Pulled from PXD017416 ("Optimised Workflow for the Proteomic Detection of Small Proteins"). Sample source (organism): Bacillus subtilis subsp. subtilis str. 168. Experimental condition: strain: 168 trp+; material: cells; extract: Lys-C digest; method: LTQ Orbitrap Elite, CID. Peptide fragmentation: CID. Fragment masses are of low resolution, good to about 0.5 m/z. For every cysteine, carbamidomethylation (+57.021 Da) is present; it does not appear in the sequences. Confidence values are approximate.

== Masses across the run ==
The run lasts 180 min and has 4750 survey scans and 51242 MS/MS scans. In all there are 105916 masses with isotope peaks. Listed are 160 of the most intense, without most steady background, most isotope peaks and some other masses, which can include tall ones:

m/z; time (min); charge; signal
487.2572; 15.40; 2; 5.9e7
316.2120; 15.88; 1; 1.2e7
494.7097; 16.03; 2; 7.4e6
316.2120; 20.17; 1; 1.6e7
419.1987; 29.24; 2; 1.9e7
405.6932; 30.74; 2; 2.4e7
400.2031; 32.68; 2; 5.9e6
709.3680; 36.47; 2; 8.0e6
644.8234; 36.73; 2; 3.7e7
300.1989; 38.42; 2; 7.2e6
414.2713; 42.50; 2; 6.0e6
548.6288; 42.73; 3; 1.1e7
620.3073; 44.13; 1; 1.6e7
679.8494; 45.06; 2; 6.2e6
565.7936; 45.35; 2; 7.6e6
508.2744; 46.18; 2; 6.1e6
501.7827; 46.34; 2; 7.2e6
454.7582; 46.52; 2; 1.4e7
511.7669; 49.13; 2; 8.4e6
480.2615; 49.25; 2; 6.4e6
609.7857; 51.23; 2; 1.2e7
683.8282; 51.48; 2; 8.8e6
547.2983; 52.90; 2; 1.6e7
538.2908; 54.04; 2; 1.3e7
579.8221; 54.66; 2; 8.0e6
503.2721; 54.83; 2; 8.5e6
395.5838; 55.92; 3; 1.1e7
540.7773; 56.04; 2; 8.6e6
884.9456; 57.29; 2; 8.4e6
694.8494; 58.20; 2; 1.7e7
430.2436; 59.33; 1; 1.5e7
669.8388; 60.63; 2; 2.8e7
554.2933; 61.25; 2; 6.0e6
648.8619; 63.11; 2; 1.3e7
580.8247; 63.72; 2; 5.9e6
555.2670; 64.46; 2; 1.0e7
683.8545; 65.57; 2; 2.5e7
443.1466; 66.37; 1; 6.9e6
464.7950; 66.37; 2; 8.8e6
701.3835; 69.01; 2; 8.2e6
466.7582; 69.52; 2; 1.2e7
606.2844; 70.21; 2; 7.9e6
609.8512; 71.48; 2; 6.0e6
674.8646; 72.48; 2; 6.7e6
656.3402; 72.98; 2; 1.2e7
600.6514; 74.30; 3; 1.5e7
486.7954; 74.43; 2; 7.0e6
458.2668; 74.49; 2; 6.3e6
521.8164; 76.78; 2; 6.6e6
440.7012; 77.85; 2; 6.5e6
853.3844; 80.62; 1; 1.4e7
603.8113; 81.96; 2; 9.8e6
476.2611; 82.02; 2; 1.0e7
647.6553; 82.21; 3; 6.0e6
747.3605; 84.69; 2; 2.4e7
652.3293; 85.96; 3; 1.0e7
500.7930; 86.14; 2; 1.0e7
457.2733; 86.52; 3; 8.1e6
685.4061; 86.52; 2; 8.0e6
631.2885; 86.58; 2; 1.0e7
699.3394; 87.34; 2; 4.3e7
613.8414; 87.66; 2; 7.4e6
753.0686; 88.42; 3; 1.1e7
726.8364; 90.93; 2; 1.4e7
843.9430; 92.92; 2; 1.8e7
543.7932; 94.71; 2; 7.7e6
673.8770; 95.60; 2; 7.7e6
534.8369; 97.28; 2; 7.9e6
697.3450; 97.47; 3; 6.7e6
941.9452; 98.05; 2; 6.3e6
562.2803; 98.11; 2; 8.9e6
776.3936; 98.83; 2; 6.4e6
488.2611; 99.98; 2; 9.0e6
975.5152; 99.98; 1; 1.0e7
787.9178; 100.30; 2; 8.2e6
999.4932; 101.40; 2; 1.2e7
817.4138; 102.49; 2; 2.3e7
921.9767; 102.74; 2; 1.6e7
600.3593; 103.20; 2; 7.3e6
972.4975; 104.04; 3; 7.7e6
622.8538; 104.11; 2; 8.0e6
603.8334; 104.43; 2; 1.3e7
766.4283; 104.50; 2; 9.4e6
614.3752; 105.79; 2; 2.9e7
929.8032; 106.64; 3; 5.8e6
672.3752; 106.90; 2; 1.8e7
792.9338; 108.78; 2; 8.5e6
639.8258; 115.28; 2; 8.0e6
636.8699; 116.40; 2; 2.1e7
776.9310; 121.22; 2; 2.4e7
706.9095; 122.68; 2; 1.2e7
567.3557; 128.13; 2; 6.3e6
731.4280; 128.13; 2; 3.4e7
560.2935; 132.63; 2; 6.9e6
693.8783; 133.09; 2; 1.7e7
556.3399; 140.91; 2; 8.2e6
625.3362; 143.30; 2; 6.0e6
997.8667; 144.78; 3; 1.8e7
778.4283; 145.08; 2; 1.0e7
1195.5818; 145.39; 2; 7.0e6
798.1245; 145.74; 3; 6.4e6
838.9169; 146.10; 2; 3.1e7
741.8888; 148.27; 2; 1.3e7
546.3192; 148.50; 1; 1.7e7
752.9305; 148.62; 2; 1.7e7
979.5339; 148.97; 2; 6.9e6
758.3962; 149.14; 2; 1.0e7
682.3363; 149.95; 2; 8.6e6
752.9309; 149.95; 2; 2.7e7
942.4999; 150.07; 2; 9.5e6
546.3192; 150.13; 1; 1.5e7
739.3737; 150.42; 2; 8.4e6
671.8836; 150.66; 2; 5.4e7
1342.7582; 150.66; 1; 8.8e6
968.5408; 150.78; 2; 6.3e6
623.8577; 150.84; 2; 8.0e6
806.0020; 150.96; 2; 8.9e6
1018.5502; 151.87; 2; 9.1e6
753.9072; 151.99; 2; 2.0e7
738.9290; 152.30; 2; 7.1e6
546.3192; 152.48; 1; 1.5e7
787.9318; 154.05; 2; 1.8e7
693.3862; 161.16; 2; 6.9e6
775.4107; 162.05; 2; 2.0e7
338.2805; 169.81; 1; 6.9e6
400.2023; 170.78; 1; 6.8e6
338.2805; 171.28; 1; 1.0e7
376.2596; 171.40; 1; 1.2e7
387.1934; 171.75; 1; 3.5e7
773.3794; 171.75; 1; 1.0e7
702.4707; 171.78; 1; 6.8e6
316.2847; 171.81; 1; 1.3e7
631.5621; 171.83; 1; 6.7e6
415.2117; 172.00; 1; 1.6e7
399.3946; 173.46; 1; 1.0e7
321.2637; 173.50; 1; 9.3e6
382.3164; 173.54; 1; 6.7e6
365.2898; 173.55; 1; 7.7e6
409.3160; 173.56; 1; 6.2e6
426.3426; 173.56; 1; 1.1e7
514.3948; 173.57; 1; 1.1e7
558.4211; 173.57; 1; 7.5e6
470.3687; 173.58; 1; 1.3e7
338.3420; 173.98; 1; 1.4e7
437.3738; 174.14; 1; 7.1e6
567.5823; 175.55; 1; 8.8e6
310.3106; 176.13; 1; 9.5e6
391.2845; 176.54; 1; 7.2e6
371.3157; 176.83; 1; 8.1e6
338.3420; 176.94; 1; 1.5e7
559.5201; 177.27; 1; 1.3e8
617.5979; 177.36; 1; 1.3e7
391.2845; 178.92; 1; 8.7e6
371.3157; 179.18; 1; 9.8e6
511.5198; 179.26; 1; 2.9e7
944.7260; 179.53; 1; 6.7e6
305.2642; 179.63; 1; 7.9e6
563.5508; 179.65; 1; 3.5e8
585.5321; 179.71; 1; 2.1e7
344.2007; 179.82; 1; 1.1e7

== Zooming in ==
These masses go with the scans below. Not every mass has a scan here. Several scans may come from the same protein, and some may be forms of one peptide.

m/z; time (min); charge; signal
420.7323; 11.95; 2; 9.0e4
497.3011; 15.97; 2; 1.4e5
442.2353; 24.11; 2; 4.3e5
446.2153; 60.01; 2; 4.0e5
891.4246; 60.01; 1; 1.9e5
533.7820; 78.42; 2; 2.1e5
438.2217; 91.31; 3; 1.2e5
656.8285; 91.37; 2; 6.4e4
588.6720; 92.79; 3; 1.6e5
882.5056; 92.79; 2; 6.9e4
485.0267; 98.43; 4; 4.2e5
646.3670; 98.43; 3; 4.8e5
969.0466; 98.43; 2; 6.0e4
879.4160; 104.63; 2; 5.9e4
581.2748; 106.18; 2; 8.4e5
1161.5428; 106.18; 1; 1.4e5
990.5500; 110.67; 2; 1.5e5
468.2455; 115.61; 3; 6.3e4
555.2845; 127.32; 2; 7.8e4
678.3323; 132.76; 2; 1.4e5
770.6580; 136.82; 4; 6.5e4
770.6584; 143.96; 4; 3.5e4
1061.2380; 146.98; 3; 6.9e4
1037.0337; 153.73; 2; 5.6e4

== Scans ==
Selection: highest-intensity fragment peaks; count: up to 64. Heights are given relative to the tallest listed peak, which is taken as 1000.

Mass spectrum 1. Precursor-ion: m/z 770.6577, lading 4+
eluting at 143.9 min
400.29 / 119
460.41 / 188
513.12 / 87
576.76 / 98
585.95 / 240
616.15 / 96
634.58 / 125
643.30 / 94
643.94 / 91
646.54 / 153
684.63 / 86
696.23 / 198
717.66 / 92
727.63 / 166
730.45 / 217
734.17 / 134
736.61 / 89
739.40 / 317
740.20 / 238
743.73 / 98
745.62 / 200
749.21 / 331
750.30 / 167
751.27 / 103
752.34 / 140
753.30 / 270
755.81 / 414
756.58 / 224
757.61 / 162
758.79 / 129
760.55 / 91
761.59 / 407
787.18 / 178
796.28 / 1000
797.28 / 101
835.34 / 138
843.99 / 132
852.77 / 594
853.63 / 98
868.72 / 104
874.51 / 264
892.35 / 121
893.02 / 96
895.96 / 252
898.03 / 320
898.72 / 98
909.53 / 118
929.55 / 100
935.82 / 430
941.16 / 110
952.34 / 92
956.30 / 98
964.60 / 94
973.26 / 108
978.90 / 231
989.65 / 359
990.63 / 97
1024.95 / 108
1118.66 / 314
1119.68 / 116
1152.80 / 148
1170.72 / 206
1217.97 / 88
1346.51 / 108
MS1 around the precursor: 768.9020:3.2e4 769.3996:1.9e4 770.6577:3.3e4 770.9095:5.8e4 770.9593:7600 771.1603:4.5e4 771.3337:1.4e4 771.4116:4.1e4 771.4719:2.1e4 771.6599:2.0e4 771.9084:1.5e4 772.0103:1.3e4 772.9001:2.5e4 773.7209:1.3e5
Peak assignments:
460.41  y4
646.54  y5 +W
761.59  y6 +D
874.51  y7 +L
989.65  y8 +D
1118.66  y9 +E
745.62  y12^2+ +ISK[+43.0058]
1170.72  b10
585.95  b10^2+
634.58  b11^2+ +P
739.40  b13^2+ +PL
796.28  b14^2+ +I
852.77  b15^2+ +I
1217.97  b21^2+
1346.51  b23^2+ +WA
935.82  b24^3+ +I
787.18  b14-H2O^2+
898.03  b23^3+ or y15-H2O^2+
990.63  y8 iso1
1119.68  y9 iso1
Likeliest peptide: ETHDTVIRFAPPLIISK[+43.0058]EDLDWAIEK
Chance of being right: 90%
Alternatives: n/a
Protein: Ornithine aminotransferase (rocD, P38021)

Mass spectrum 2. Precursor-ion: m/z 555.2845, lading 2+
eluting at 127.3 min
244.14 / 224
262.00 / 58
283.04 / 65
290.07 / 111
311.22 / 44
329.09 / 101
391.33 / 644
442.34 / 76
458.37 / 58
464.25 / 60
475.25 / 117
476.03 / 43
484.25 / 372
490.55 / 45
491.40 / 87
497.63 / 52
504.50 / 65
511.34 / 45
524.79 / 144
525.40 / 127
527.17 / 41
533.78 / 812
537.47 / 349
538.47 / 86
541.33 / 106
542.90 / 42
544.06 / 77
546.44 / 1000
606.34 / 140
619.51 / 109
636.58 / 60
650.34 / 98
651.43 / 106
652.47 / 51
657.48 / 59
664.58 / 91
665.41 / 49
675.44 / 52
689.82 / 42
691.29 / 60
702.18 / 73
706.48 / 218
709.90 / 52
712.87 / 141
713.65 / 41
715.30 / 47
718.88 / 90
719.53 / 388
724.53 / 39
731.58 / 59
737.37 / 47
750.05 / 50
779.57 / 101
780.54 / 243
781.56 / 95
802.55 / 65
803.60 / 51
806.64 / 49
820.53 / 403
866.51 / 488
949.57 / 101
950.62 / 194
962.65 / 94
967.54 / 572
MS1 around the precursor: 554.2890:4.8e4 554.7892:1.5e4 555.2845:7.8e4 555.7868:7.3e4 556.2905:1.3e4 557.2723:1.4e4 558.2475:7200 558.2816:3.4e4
Peak assignments:
244.14  y2 +PK
391.33  y3 +F
504.50  y4 +I
619.51  y5 +D
706.48  y6 +S
820.53  y7 +N
967.54  y8 +F
484.25  y8^2+
491.40  b4
606.34  b5 +D
719.53  b6 +I
866.51  b7 +F
802.55  y7-H2O
949.57  y8-H2O
950.62  y8-NH3
546.44  parent-H2O^2+
Likeliest peptide: [+43.0058]-VFNSDIFPK
Chance of being right: 85%
Alternatives: n/a
Protein: Disulfide bond formation protein D (bdbD, O32218)

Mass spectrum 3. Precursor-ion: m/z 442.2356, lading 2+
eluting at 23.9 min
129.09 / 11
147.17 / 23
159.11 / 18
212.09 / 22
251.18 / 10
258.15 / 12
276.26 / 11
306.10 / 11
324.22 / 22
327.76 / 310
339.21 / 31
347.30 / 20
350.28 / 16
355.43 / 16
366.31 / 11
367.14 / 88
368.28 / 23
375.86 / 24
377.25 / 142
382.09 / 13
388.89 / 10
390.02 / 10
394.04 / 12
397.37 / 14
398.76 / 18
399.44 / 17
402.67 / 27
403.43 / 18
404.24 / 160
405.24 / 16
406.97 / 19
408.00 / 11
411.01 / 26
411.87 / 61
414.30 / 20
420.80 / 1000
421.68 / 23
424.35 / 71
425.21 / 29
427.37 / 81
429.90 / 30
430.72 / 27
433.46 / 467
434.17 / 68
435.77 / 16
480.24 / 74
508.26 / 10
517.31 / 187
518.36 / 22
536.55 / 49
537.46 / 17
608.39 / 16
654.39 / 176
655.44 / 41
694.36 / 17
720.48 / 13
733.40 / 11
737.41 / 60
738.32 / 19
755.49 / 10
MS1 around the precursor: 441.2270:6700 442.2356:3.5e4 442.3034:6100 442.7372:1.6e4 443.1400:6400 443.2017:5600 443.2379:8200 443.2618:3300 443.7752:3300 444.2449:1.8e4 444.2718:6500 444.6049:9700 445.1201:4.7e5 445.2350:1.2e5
Peak assignments:
147.17  y1 +K
404.24  y4 +GAE
517.31  y5 +I
654.39  y6 +H
327.76  y6^2+
377.25  y7^2+ +V
367.14  b3 +[+43.0058]-SVH
480.24  b4 +I
737.41  b7 +GAE
212.09  b2-H2O
339.21  a3
433.46  parent-H2O^2+
368.28  b3 iso1
405.24  y4 iso1
518.36  y5 iso1
655.44  y6 iso1
738.32  b7 iso1
Likeliest peptide: [+43.0058]-SVHIGAEK
Chance of being right: 85%
Alternatives: n/a
Protein: Purine nucleoside phosphorylase DeoD-type (deoD, O34925)

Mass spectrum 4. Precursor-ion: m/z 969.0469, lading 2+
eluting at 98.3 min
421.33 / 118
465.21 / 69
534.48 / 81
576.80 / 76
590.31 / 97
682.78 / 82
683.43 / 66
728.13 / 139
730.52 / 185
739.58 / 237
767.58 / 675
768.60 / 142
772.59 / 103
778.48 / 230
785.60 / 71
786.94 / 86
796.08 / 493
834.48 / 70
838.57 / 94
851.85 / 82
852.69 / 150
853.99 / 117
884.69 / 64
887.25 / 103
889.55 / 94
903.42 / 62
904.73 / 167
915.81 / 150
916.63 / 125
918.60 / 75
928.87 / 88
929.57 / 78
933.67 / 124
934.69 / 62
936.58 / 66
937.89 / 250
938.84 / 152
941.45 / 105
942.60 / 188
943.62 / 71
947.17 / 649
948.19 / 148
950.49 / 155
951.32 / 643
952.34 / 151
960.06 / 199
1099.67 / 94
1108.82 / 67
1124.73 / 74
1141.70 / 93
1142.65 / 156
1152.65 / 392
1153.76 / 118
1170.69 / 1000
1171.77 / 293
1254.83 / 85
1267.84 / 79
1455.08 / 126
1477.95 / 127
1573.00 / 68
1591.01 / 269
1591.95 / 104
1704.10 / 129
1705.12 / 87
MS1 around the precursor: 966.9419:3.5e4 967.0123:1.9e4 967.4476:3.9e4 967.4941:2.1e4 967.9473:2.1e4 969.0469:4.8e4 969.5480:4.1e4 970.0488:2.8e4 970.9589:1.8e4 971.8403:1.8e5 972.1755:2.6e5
Against scan 1, this peptide measures about 1142.52 Da lighter. Shared peaks include that scan's b10, b13^2+, b14^2+ and b15^2+.
Peak assignments:
767.58  y7
838.57  y8 +A
1141.70  y10 +RF
1254.83  y11 +I
1455.08  y13 +TV
728.13  y13^2+
785.60  y14^2+ +D
853.99  y15^2+ +H
904.73  y16^2+ +T
683.43  b6
1099.67  b9 +IRF
1170.69  b10 +A
1267.84  b11 +P
1477.95  b13 +PL
739.58  b13^2+
1591.01  b14 +I
796.08  b14^2+
1704.10  b15 +I
852.69  b15^2+
1124.73  y10-NH3
465.21  b4-H2O
778.48  b7-H2O
1152.65  b10-H2O
1573.00  b14-H2O
1142.65  a10
960.06  parent-H2O^2+
768.60  y7 iso1
1153.76  b10-H2O iso1
1171.77  b10 iso1
1591.95  b14 iso1
1705.12  b15 iso1
Likeliest peptide: ETHDTVIRFAPPLIISK
Chance of being right: 99%
Alternatives: n/a
Protein: Ornithine aminotransferase (rocD, P38021)

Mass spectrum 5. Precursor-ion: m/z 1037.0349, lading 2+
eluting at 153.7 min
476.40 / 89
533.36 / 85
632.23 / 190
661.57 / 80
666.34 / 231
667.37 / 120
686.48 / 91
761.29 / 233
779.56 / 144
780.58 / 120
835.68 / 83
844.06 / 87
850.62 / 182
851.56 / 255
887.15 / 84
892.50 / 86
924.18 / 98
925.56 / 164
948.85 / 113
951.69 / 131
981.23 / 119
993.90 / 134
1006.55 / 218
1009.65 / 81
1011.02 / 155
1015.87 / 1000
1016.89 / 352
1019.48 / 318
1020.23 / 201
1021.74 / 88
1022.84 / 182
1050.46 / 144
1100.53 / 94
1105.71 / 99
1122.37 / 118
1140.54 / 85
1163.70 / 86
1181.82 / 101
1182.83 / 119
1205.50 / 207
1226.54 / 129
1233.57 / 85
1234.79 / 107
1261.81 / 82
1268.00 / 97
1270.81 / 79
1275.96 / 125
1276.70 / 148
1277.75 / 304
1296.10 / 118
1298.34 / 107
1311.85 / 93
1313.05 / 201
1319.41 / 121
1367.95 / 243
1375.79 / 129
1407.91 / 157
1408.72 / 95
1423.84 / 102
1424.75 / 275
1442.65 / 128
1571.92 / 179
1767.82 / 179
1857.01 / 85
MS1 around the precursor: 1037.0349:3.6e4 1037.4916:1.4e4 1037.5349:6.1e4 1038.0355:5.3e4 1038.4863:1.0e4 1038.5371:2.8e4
Peak assignments:
666.34  y6
779.56  y7 +L
850.62  y8 +A
951.69  y9 +T
1181.82  y11 +ET
476.40  b4
533.36  b5 +G
632.23  b6 +V
761.29  b7 +E
892.50  b8 +M
1021.74  b9 +E
1407.91  b13
1163.70  y11-H2O
1423.84  y13-H2O
1424.75  y13-NH3
1205.50  b11-H2O
1276.70  b12-H2O
667.37  y6 iso1
1408.72  b13 iso1
Likeliest peptide: [+43.0058]-YGVLGVEMETTALYTLAAK
Chance of being right: 90%
Alternatives: n/a
Protein: Purine nucleoside phosphorylase DeoD-type (deoD, O34925)

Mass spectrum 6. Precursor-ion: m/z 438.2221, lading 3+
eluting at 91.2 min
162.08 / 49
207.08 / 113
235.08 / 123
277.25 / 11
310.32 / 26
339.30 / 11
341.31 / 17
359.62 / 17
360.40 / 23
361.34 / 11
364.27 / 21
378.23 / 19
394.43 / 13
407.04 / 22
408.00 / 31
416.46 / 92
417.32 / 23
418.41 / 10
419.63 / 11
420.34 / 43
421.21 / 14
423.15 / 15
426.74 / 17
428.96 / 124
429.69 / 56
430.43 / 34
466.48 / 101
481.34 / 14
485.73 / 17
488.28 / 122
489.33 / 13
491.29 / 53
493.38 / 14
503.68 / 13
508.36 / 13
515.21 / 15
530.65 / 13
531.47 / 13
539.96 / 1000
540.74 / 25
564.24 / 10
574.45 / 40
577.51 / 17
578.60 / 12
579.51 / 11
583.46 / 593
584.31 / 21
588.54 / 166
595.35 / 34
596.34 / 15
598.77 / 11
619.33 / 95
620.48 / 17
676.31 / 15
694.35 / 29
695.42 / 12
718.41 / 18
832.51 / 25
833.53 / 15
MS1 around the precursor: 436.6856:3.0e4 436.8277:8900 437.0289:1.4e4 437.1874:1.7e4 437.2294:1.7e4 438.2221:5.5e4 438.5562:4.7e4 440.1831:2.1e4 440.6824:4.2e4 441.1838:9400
Peak assignments:
488.28  y4
619.33  y5 +M
310.32  y5^2+
832.51  y7 +NV
416.46  y7^2+
466.48  y8^2+ +V
539.96  y9^2+ +F
583.46  y10^2+ +S
235.08  b2 +FS
595.35  b5 +FVN
694.35  b6 +V
574.45  y10-H2O^2+
364.27  b3-H2O
207.08  a2 or y5^3+
489.33  y4 iso1
596.34  b5 iso1
620.48  y5 iso1
695.42  b6 iso1
833.53  y7 iso1
Likeliest peptide: FSFVNVMFHGK
Chance of being right: 99%
Alternatives: n/a
Protein: Disulfide bond formation protein D (bdbD, O32218)

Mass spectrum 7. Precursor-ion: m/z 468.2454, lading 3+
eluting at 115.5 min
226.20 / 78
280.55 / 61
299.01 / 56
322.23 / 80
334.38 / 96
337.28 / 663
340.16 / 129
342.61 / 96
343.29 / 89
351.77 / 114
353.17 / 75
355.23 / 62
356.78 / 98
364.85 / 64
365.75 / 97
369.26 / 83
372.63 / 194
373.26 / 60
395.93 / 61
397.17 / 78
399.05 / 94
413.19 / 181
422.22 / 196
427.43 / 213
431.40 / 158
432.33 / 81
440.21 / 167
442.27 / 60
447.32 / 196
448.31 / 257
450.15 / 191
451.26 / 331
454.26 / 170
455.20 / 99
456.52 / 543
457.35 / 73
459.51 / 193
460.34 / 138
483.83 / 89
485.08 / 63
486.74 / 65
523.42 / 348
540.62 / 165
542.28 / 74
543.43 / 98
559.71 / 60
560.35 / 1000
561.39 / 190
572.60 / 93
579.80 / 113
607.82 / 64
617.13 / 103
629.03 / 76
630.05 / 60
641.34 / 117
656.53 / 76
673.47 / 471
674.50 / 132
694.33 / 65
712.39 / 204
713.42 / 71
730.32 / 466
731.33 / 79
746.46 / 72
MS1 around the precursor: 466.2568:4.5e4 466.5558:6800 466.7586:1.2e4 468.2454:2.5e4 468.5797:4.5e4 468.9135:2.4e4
Peak assignments:
431.40  y3 +K[+43.0058]IK
560.35  y4 +E
673.47  y5 +I
337.28  y5^2+
372.63  y6^2+ +A
523.42  y8^2+ +DW
579.80  y9^2+ +L
730.32  b6
365.75  b6^2+
422.22  b7^2+ +I
486.74  b8^2+ +E
572.60  b9^2+ +K[+43.0058]
542.28  y4-H2O
340.16  b3-H2O
561.39  y4 iso1
674.50  y5 iso1
731.33  b6 iso1
Likeliest peptide: EDLDWAIEK[+43.0058]IK
Chance of being right: 80%
Alternatives: EDLDWAIEKIK[+43.0058] (prob. 10%)
The fragments leave the site open.
Protein: Ornithine aminotransferase (rocD, P38021)

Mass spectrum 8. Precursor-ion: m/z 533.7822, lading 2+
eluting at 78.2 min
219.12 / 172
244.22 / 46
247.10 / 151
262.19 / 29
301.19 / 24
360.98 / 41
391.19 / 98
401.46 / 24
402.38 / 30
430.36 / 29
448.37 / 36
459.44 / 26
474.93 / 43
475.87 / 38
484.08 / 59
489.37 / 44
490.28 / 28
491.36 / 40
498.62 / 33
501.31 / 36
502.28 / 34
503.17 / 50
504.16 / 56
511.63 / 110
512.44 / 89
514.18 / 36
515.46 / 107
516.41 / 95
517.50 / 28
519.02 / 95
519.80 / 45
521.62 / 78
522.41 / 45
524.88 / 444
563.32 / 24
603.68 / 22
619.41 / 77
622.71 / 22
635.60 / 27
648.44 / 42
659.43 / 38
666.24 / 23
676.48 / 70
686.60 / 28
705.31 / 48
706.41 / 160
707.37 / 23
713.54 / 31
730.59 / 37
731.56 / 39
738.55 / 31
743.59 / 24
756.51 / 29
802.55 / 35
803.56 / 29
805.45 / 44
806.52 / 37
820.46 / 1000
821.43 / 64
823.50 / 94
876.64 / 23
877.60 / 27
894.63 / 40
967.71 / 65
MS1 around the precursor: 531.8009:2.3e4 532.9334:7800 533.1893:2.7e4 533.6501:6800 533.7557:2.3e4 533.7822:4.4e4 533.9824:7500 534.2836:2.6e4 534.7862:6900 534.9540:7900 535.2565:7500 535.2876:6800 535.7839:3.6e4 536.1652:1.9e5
Compared with scan 2, this peptide measures about 43.00 Da lighter. Recurring here: scan 2's y2, y3, y5, y6 and y7. Shifted by that mass: scan 2's b4 to 448.37, b5 to 563.32, b6 to 676.48, b7 to 823.50.
Peak assignments:
244.22  y2 +PK
391.19  y3 +F
619.41  y5 +DI
706.41  y6 +S
820.46  y7 +N
247.10  b2 +VF
448.37  b4 +NS
563.32  b5 +D
676.48  b6 +I
823.50  b7 +F
659.43  b6-NH3
805.45  b7-H2O
219.12  a2
524.88  parent-H2O^2+
707.37  y6 iso1
821.43  y7 iso1
Likeliest peptide: VFNSDIFPK
Chance of being right: 99%
Alternatives: n/a
Protein: Disulfide bond formation protein D (bdbD, O32218)

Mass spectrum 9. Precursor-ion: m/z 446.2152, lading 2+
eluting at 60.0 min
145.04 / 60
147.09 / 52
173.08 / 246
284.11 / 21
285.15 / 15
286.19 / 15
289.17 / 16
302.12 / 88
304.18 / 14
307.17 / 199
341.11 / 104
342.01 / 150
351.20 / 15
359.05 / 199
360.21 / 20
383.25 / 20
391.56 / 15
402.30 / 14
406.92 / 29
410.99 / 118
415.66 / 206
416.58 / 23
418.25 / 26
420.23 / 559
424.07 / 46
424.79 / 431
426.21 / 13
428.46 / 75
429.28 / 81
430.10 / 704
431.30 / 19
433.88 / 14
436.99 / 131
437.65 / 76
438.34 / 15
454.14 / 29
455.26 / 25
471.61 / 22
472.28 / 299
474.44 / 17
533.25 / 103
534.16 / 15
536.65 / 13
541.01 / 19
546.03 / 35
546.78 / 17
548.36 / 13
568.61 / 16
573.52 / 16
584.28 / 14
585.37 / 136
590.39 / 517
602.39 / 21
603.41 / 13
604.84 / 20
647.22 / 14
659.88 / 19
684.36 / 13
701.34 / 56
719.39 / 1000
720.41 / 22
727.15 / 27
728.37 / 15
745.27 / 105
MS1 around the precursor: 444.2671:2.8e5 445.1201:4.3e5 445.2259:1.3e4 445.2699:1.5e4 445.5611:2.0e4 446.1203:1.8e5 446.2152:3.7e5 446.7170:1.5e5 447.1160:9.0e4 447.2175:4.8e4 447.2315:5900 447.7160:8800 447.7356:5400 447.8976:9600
Peak assignments:
147.09  y1 +K
307.17  y2 +C
420.23  y3 +L
533.25  y4 +L
590.39  y5 +G
719.39  y6 +E
173.08  b1 +[+43.0058]-E
302.12  b2 +E
359.05  b3 +G
472.28  b4 +L
585.37  b5 +L
745.27  b6 +C
701.34  y6-H2O
284.11  b2-H2O
341.11  b3-H2O
454.14  b4-H2O
145.04  a1
436.99  parent-H2O^2+
534.16  y4 iso1
720.41  y6 iso1
Likeliest peptide: [+43.0058]-EEGLLCK
Chance of being right: 90%
Alternatives: n/a
Protein: Ornithine aminotransferase (rocD, P38021)

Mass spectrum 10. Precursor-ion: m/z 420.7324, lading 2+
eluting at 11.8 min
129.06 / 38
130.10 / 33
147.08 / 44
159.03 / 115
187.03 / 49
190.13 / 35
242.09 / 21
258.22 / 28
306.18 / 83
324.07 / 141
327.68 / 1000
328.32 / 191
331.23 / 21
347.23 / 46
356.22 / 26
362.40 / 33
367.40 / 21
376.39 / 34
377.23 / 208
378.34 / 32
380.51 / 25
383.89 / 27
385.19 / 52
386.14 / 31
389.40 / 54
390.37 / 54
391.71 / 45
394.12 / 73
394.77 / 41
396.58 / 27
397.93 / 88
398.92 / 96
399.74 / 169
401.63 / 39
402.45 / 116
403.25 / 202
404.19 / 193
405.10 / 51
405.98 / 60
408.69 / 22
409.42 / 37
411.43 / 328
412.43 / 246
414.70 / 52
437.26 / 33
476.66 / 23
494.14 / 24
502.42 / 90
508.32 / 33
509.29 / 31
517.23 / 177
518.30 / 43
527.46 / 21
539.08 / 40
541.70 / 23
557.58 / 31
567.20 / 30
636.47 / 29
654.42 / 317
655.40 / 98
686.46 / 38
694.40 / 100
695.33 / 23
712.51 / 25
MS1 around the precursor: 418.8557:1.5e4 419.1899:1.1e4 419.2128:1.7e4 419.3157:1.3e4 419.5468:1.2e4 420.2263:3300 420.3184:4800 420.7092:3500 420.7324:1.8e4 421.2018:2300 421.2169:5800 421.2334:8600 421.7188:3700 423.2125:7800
Relative to scan 3, the neutral mass is about 43.01 Da lighter. Shared peaks include scan 3's y1, y5, y6, y6^2+ and y7^2+. Moved by the same mass: scan 3's b3 to 324.07, b4 to 437.26, b7 to 694.40.
Peak assignments:
147.08  y1 +K
347.23  y3 +AE
517.23  y5 +IG
654.42  y6 +H
327.68  y6^2+
377.23  y7^2+ +V
187.03  b2 +SV
324.07  b3 +H
437.26  b4 +I
494.14  b5 +G
694.40  b7 +AE
129.06  y1-H2O
306.18  b3-H2O
159.03  a2
411.43  parent-H2O^2+
518.30  y5 iso1
655.40  y6 iso1
695.33  b7 iso1
Likeliest peptide: SVHIGAEK
Chance of being right: 98%
Alternatives: n/a
Protein: Purine nucleoside phosphorylase DeoD-type (deoD, O34925)

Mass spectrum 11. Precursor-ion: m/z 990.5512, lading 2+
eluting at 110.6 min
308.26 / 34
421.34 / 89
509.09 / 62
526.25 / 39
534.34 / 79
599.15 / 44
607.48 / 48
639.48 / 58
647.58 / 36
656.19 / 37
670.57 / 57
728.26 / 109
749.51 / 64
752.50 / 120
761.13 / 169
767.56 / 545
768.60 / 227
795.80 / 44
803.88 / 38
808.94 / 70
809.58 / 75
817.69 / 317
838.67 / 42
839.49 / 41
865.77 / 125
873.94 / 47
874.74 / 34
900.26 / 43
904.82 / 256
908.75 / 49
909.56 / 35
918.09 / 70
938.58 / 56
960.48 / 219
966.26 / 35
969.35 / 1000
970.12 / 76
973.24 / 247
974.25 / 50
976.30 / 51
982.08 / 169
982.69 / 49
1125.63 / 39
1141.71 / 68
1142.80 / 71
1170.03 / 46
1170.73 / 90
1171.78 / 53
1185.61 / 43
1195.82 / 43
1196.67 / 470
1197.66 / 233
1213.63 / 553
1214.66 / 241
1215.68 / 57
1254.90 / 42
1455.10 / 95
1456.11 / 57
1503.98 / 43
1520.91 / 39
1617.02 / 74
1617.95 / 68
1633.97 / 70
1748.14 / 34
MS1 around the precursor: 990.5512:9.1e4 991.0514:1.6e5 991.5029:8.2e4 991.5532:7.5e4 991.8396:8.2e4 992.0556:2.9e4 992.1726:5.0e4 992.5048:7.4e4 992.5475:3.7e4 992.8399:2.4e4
Relative to scan 4, the neutral mass is about 43.01 Da heavier. The peaks in common include scan 4's y7, y8, y10, y11, y13, y13^2+ and y16^2+. Moved by the same mass, divided by the ion's charge: that scan's b9 to 1142.80, b10 to 1213.63, b13 to 1520.91, b13^2+ to 761.13, b14 to 1633.97.
Peak assignments:
670.57  y6
767.56  y7 +P
838.67  y8 +A
1141.71  y10 +RF
1254.90  y11 +I
1455.10  y13 +TV
728.26  y13^2+
904.82  y16^2+ +THD
526.25  b4
1142.80  b9
1213.63  b10 +A
1520.91  b13 +PPL
761.13  b13^2+
1633.97  b14 +I
817.69  b14^2+
749.51  y7-H2O
1125.63  b9-NH3
1195.82  b10-H2O
1196.67  b10-NH3
1503.98  b13-NH3
1617.02  b14-NH3
1185.61  a10
768.60  y7 iso1
1197.66  b10-NH3 iso1
1214.66  b10 iso1
1456.11  y13 iso1
1617.95  b14-NH3 iso1
Likeliest peptide: [+43.0058]-ETHDTVIRFAPPLIISK
Chance of being right: 80%
Alternatives: n/a
Protein: Ornithine aminotransferase (rocD, P38021), if the peptide is right

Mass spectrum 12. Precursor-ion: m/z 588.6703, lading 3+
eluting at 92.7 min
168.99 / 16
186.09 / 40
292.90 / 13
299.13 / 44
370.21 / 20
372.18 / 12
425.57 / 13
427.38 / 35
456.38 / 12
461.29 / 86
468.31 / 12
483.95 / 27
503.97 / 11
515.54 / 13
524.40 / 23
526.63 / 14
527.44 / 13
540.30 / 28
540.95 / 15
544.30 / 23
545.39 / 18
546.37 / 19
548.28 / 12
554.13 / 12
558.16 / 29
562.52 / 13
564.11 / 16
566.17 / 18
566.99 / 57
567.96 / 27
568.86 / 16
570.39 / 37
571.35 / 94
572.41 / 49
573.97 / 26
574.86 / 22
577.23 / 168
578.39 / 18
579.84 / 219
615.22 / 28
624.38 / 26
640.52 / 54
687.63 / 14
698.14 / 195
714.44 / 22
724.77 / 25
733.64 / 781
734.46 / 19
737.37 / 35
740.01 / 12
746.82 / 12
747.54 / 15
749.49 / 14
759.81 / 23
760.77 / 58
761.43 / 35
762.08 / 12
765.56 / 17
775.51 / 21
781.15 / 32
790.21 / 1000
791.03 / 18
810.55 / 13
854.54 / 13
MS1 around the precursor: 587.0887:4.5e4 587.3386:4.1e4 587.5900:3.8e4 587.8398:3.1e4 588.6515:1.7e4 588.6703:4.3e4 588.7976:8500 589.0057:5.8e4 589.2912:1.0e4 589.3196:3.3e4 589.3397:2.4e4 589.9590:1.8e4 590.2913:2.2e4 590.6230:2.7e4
Peak assignments:
483.95  y9^2+
540.30  y10^2+ +L
640.52  y12^2+ +TV
698.14  y13^2+ +D
733.64  y14^2+ +A
790.21  y15^2+ +I
186.09  b2 +GQ
299.13  b3 +I
370.21  b4 +A
524.40  b11-H2O^2+
Likeliest peptide: GQIADTVLLPGDPLRAK
Chance of being right: 99%
Alternatives: n/a
Protein: Purine nucleoside phosphorylase DeoD-type (deoD, O34925)

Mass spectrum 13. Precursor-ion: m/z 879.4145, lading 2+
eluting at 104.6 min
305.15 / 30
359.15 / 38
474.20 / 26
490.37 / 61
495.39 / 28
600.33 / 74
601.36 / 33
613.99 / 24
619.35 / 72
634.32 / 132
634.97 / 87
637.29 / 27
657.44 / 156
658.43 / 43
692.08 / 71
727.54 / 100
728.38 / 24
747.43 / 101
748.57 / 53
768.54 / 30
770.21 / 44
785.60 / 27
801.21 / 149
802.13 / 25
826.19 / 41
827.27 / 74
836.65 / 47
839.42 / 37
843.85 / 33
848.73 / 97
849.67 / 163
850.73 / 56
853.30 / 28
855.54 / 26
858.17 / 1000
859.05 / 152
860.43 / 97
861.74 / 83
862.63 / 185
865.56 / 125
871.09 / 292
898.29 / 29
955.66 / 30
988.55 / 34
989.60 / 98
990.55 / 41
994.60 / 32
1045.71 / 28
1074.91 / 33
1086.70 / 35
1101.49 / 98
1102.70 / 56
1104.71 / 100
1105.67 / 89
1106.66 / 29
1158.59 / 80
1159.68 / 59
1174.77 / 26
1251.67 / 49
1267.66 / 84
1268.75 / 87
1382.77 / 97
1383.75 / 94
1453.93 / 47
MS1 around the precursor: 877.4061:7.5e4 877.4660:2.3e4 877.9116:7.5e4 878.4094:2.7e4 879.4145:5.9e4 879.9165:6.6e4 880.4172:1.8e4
Peak assignments:
490.37  y4
619.35  y5 +E
747.43  y6 +K
860.43  y7 +I
989.60  y8 +E
495.39  y8^2+
1104.71  y9 +D
1267.66  y10 +Y
634.32  y10^2+
1382.77  y11 +D
692.08  y11^2+
1453.93  y12 +A
727.54  y12^2+
801.21  y13^2+ +F
305.15  b2 +[+43.0058]-NF
898.29  b7
1268.75  b10 +IKE
1086.70  y9-H2O
359.15  b3-NH3
474.20  b4-NH3
637.29  b5-NH3
1251.67  b10-NH3
748.57  y6 iso1
990.55  y8 iso1
1383.75  y11 iso1
Likeliest peptide: [+43.0058]-NFADYDEIKETIEK
Chance of being right: 80%
Alternatives: n/a
Protein: Disulfide bond formation protein D (bdbD, O32218), if the peptide is right

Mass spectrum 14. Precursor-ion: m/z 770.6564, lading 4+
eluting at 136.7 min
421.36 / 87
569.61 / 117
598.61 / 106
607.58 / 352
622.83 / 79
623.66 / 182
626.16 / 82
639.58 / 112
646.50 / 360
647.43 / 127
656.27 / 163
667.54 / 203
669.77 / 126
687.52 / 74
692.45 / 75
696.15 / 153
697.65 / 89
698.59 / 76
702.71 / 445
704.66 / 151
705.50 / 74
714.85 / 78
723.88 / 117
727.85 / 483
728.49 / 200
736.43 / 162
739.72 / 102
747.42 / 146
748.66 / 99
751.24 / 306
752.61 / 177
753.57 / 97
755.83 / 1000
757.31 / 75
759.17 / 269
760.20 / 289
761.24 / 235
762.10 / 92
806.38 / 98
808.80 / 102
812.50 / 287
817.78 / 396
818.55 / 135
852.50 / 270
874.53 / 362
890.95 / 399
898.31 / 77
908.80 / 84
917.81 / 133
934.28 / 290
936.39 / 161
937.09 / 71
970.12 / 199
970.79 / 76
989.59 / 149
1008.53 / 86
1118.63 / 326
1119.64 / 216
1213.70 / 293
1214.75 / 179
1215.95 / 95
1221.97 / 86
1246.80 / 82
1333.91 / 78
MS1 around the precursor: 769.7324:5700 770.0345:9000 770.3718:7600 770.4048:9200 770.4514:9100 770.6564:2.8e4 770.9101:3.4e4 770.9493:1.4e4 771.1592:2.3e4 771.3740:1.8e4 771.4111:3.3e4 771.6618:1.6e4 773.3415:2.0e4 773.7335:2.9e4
Peak assignments:
646.50  y5
874.53  y7 +LD
989.59  y8 +D
1118.63  y9 +E
1246.80  y10 +K
1333.91  y11 +S
667.54  y11^2+
934.28  y16^2+
852.50  y22^3+
890.95  y23^3+ +D
1213.70  b10
607.58  b10^2+
704.66  b12^2+ +PP
817.78  b14^2+ +LI
917.81  b16^2+ +IS
736.43  b19^3+ +KED
908.80  b16-H2O^2+
647.43  y5 iso1
1119.64  y9 iso1
1214.75  b10 iso1
Likeliest peptide: [+43.0058]-ETHDTVIRFAPPLIISKEDLDWAIEK
Chance of being right: 25%
Alternatives: n/a
Protein: Ornithine aminotransferase (rocD, P38021), if the peptide is right

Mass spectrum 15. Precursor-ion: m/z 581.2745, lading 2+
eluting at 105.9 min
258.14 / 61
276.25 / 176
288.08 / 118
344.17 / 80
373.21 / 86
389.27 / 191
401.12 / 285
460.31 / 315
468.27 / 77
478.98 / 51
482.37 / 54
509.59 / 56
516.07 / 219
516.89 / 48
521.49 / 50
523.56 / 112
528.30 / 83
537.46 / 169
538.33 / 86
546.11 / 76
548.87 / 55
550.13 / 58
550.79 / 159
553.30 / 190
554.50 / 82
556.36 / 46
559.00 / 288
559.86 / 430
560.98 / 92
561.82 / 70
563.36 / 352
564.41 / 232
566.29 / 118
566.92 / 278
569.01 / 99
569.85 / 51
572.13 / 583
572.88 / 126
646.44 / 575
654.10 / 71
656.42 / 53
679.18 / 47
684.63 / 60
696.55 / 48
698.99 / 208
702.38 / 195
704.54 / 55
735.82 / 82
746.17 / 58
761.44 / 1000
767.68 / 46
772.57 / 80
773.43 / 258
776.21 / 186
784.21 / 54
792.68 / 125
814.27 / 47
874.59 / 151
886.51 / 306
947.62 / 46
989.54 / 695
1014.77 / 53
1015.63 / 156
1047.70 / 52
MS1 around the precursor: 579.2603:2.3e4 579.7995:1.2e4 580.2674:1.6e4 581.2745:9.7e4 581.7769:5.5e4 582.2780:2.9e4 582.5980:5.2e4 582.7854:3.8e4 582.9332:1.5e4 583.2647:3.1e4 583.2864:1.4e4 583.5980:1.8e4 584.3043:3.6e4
Compared with scan 1, the neutral mass is about 1918.07 Da lighter. Shared peaks include scan 1's y4, y5, y6, y7 and y8.
Peak assignments:
276.25  y2 +EK
389.27  y3 +I
460.31  y4 +A
646.44  y5 +W
761.44  y6 +D
874.59  y7 +L
989.54  y8 +D
288.08  b2 +[+43.0058]-ED
401.12  b3 +L
702.38  b5 +DW
773.43  b6 +A
886.51  b7 +I
1015.63  b8 +E
258.14  y2-H2O
373.21  a3
572.13  parent-H2O^2+
Likeliest peptide: [+43.0058]-EDLDWAIEK
Chance of being right: 90%
Alternatives: n/a
Protein: Ornithine aminotransferase (rocD, P38021)

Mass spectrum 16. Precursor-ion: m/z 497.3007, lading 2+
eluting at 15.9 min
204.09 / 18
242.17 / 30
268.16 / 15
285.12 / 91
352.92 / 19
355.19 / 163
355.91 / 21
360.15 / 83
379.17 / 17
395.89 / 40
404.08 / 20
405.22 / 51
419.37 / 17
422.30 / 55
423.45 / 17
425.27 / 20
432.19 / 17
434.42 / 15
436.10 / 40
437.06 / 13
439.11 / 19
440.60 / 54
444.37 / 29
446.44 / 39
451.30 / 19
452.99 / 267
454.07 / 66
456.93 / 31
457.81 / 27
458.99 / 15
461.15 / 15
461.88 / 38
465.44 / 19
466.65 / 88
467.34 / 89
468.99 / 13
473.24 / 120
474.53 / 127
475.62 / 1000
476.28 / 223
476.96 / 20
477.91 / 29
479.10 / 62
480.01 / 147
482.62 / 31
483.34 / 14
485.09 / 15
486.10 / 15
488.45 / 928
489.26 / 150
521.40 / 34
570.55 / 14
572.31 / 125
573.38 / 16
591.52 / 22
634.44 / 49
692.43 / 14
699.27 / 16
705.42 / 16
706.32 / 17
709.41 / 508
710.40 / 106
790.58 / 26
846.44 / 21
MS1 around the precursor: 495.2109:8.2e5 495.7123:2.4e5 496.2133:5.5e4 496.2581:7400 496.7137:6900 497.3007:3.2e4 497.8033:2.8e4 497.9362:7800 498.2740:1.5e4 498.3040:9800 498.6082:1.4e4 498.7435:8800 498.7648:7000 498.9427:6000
Peak assignments:
360.15  y3 +RNA
473.24  y4 +L
572.31  y5 +V
709.41  y6 +H
355.19  y6^2+
285.12  b2 +IK[+43.0058]
422.30  b3 +H
521.40  b4 +V
634.44  b5 +L
790.58  b6 +R
452.99  b7^2+ +N
405.22  b3-NH3
488.45  parent-H2O^2+
423.45  b3 iso1
573.38  y5 iso1
710.40  y6 iso1
Likeliest peptide: IK[+43.0058]HVLRNA
Chance of being right: 70%
Alternatives: [+43.0058]-IKHVLRNA (prob. 20%)
The fragments leave the site open.
Protein: Ornithine aminotransferase (rocD, P38021)

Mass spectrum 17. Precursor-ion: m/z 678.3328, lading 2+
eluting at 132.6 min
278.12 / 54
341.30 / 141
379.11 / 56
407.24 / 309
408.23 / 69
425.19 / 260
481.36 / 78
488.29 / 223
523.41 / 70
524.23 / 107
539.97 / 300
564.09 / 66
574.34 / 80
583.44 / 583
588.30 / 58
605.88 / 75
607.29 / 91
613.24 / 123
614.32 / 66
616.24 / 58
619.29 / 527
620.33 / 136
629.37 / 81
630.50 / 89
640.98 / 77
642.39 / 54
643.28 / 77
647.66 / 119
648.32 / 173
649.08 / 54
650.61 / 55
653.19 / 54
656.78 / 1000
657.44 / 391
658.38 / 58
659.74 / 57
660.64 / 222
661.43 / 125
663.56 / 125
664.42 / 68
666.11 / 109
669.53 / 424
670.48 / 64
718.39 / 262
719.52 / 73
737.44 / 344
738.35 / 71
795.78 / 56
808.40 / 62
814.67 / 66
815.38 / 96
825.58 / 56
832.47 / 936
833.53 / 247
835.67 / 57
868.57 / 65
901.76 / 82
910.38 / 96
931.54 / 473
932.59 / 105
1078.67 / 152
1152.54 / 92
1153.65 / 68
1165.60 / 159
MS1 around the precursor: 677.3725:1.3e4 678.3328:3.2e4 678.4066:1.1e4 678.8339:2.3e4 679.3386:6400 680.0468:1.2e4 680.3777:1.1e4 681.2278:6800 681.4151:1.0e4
Against scan 6, this peptide measures about 43.01 Da heavier. The peaks in common include that scan's y4, y5, y7, y9^2+ and y10^2+. Shifted by that mass: that scan's b2 to 278.12, b6 to 737.44.
Peak assignments:
341.30  y3 +HGK
488.29  y4 +F
619.29  y5 +M
718.39  y6 +V
832.47  y7 +N
931.54  y8 +V
1078.67  y9 +F
539.97  y9^2+
1165.60  y10 +S
583.44  y10^2+
278.12  b2 +[+43.0058]-FS
425.19  b3 +F
524.23  b4 +V
737.44  b6 +NV
868.57  b7 +M
1152.54  b9 +FH
815.38  y7-NH3
407.24  b3-H2O
669.53  parent-H2O^2+
408.23  b3-H2O iso1
738.35  b6 iso1
833.53  y7 iso1
932.59  y8 iso1
1153.65  b9 iso1
Likeliest peptide: [+43.0058]-FSFVNVMFHGK
Chance of being right: 80%
Alternatives: n/a
Protein: Disulfide bond formation protein D (bdbD, O32218), if the peptide is right

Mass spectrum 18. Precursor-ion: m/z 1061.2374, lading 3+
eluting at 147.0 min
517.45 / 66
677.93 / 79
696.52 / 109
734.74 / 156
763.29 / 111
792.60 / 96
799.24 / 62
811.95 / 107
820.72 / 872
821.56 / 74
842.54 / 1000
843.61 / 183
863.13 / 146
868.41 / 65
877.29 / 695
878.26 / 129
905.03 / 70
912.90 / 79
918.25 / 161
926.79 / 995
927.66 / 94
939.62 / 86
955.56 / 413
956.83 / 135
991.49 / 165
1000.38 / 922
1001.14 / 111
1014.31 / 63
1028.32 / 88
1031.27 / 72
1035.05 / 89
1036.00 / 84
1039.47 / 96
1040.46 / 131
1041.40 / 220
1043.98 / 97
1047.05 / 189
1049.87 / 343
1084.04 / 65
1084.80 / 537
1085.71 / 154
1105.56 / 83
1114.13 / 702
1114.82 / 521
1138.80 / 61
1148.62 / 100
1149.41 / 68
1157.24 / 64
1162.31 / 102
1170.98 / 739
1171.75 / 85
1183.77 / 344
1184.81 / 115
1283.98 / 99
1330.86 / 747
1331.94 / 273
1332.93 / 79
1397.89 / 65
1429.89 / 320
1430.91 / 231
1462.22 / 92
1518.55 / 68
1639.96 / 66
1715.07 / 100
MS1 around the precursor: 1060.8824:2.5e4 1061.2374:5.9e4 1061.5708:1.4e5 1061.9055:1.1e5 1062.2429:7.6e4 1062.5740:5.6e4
Peak assignments:
517.45  y5
842.54  y8 +PEV
955.56  y9 +L
1084.80  y10 +E
1183.77  y11 +V
1330.86  y12 +F
1429.89  y13 +V
1715.07  y16 +GDI
792.60  b7
939.62  b8 +F
1138.80  b10 +AQ
677.93  b12^2+ +SE
734.74  b13^2+ +L
820.72  b15^2+ +GD
877.29  b16^2+ +I
926.79  b17^2+ +V
1000.38  b18^2+ +F
1049.87  b19^2+ +V
1114.13  b20^2+ +E
1170.98  b21^2+ +L
1283.98  b23^2+ +PE
1462.22  b27^2+
1518.55  b28^2+ +I
763.29  b14^2+ or y14-H2O^2+
843.61  y8 iso1
1085.71  y10 iso1
1184.81  y11 iso1
1331.94  y12 iso1
1430.91  y13 iso1
Likeliest peptide: [+43.0058]-ARIGITHFAQSELGDIVFVELPEVGAEIK
Chance of being right: 30%
Alternatives: n/a
Protein: Glycine cleavage system H protein (gcvH, O32174), if the peptide is right

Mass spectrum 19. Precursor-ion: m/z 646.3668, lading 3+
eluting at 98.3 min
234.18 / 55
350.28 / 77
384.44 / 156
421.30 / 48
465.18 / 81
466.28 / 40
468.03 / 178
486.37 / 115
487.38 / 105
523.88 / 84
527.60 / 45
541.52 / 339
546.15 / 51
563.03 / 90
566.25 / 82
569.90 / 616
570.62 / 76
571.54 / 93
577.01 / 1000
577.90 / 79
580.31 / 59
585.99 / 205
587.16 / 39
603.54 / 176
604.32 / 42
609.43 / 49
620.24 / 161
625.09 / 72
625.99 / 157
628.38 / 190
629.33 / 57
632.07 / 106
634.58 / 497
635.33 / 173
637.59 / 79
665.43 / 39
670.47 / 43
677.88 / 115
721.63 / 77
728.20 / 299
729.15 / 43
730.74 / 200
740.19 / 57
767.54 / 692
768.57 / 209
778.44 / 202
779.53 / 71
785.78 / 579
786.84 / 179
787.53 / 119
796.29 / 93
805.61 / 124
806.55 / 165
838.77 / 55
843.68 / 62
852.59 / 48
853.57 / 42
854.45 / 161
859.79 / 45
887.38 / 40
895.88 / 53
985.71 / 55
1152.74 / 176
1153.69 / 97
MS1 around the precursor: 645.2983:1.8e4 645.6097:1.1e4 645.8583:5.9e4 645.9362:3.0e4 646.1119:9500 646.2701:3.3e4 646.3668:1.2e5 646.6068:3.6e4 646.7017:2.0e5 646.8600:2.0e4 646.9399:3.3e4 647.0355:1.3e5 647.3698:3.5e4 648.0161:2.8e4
The same neutral mass as scan 4, in a different charge state and at about the same time. Shared peaks include that scan's b15^2+, y7, y13^2+, y14^2+ and y15^2+.
Peak assignments:
234.18  y2 +SK
670.47  y6
767.54  y7 +P
384.44  y7^2+
985.71  y9 +FA
571.54  y10^2+ +R
628.38  y11^2+ +I
677.88  y12^2+ +V
728.20  y13^2+ +T
785.78  y14^2+ +D
854.45  y15^2+ +H
569.90  y15^3+
603.54  y16^3+ +T
585.99  b10^2+
634.58  b11^2+ +P
852.59  b15^2+
350.28  b3-H2O
465.18  b4-H2O
566.25  b5-H2O
665.43  b6-H2O
778.44  b7-H2O
468.03  b8-H2O^2+
541.52  b9-H2O^2+
577.01  b10-H2O^2+
796.29  b7 or b14^2+
768.57  y7 iso1
779.53  b7-H2O iso1
Likeliest peptide: ETHDTVIRFAPPLIISK
Chance of being right: 99%
Alternatives: n/a
Protein: Ornithine aminotransferase (rocD, P38021)

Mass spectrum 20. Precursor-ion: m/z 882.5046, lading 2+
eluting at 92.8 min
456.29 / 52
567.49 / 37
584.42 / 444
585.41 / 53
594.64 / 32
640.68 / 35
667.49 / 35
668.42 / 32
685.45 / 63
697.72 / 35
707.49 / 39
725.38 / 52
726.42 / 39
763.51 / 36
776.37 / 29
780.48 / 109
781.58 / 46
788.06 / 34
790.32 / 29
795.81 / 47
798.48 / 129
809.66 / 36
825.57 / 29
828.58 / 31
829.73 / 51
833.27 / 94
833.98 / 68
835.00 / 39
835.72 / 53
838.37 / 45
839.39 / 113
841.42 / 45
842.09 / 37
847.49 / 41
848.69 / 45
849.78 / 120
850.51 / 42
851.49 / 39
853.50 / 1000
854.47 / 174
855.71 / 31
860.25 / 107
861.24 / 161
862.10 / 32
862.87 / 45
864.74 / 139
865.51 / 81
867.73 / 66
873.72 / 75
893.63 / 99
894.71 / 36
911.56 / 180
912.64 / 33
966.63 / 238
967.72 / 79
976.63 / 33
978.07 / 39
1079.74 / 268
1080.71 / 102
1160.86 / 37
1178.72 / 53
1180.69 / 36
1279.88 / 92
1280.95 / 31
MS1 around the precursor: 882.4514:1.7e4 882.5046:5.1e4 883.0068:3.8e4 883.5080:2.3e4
Peak assignments:
584.42  y5
853.50  y8 +PGD
966.63  y9 +L
1079.74  y10 +L
1178.72  y11 +V
1279.88  y12 +T
685.45  b7
798.48  b8 +L
911.56  b9 +L
1180.69  b12 +PGD
567.49  y5-NH3
1160.86  y11-H2O
667.49  b7-H2O
780.48  b8-H2O
893.63  b9-H2O
585.41  y5 iso1
781.58  b8-H2O iso1
854.47  y8 iso1
894.71  b9-H2O iso1
912.64  b9 iso1
967.72  y9 iso1
1080.71  y10 iso1
1280.95  y12 iso1
Likeliest peptide: GQIADTVLLPGDPLRAK
Chance of being right: 99%
Alternatives: n/a
Protein: Purine nucleoside phosphorylase DeoD-type (deoD, O34925)

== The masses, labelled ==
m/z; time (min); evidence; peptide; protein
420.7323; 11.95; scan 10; SVHIGAEK; deoD
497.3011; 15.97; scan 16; IK[+43.0058]HVLRNA (site uncertain); rocD
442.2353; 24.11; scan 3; [+43.0058]-SVHIGAEK; deoD
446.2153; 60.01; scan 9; [+43.0058]-EEGLLCK; rocD
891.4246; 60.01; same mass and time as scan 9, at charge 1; [+43.0058]-EEGLLCK; rocD
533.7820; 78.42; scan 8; VFNSDIFPK; bdbD
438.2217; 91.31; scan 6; FSFVNVMFHGK; bdbD
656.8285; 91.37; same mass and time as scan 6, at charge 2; FSFVNVMFHGK; bdbD
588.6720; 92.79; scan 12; GQIADTVLLPGDPLRAK; deoD
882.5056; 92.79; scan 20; GQIADTVLLPGDPLRAK; deoD
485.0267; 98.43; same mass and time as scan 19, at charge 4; ETHDTVIRFAPPLIISK; rocD
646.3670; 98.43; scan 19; ETHDTVIRFAPPLIISK; rocD
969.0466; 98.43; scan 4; ETHDTVIRFAPPLIISK; rocD
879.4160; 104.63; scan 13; [+43.0058]-NFADYDEIKETIEK (uncertain); bdbD, if the peptide is right
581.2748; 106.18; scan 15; [+43.0058]-EDLDWAIEK; rocD
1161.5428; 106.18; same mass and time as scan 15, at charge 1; [+43.0058]-EDLDWAIEK; rocD
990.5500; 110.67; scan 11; [+43.0058]-ETHDTVIRFAPPLIISK (uncertain); rocD, if the peptide is right
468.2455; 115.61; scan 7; EDLDWAIEK[+43.0058]IK (site uncertain); rocD
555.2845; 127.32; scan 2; [+43.0058]-VFNSDIFPK; bdbD
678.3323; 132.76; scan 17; [+43.0058]-FSFVNVMFHGK (uncertain); bdbD, if the peptide is right
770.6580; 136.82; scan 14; [+43.0058]-ETHDTVIRFAPPLIISKEDLDWAIEK (only a guess); rocD, if the peptide is right
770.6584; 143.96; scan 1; ETHDTVIRFAPPLIISK[+43.0058]EDLDWAIEK; rocD
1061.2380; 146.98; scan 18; [+43.0058]-ARIGITHFAQSELGDIVFVELPEVGAEIK (only a guess); gcvH, if the peptide is right
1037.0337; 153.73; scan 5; [+43.0058]-YGVLGVEMETTALYTLAAK; deoD

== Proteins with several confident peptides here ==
- Scans 1, 4, 7, 9, 15, 16 and 19: 6 peptides of Ornithine aminotransferase (rocD, P38021). These scans cover residues 361-401 of its 401 residues. Scans 11 and 14 may belong here too.
- Scans 2, 6 and 8: 2 peptides of Disulfide bond formation protein D (bdbD, O32218). These scans cover residues 74-82 and 95-105 of its 222 residues. Scans 13 and 17 may belong here too.
- Scans 3, 5, 10, 12 and 20: 3 peptides of Purine nucleoside phosphorylase DeoD-type (deoD, O34925). These scans cover residues 2-26 and 172-190 of its 233 residues.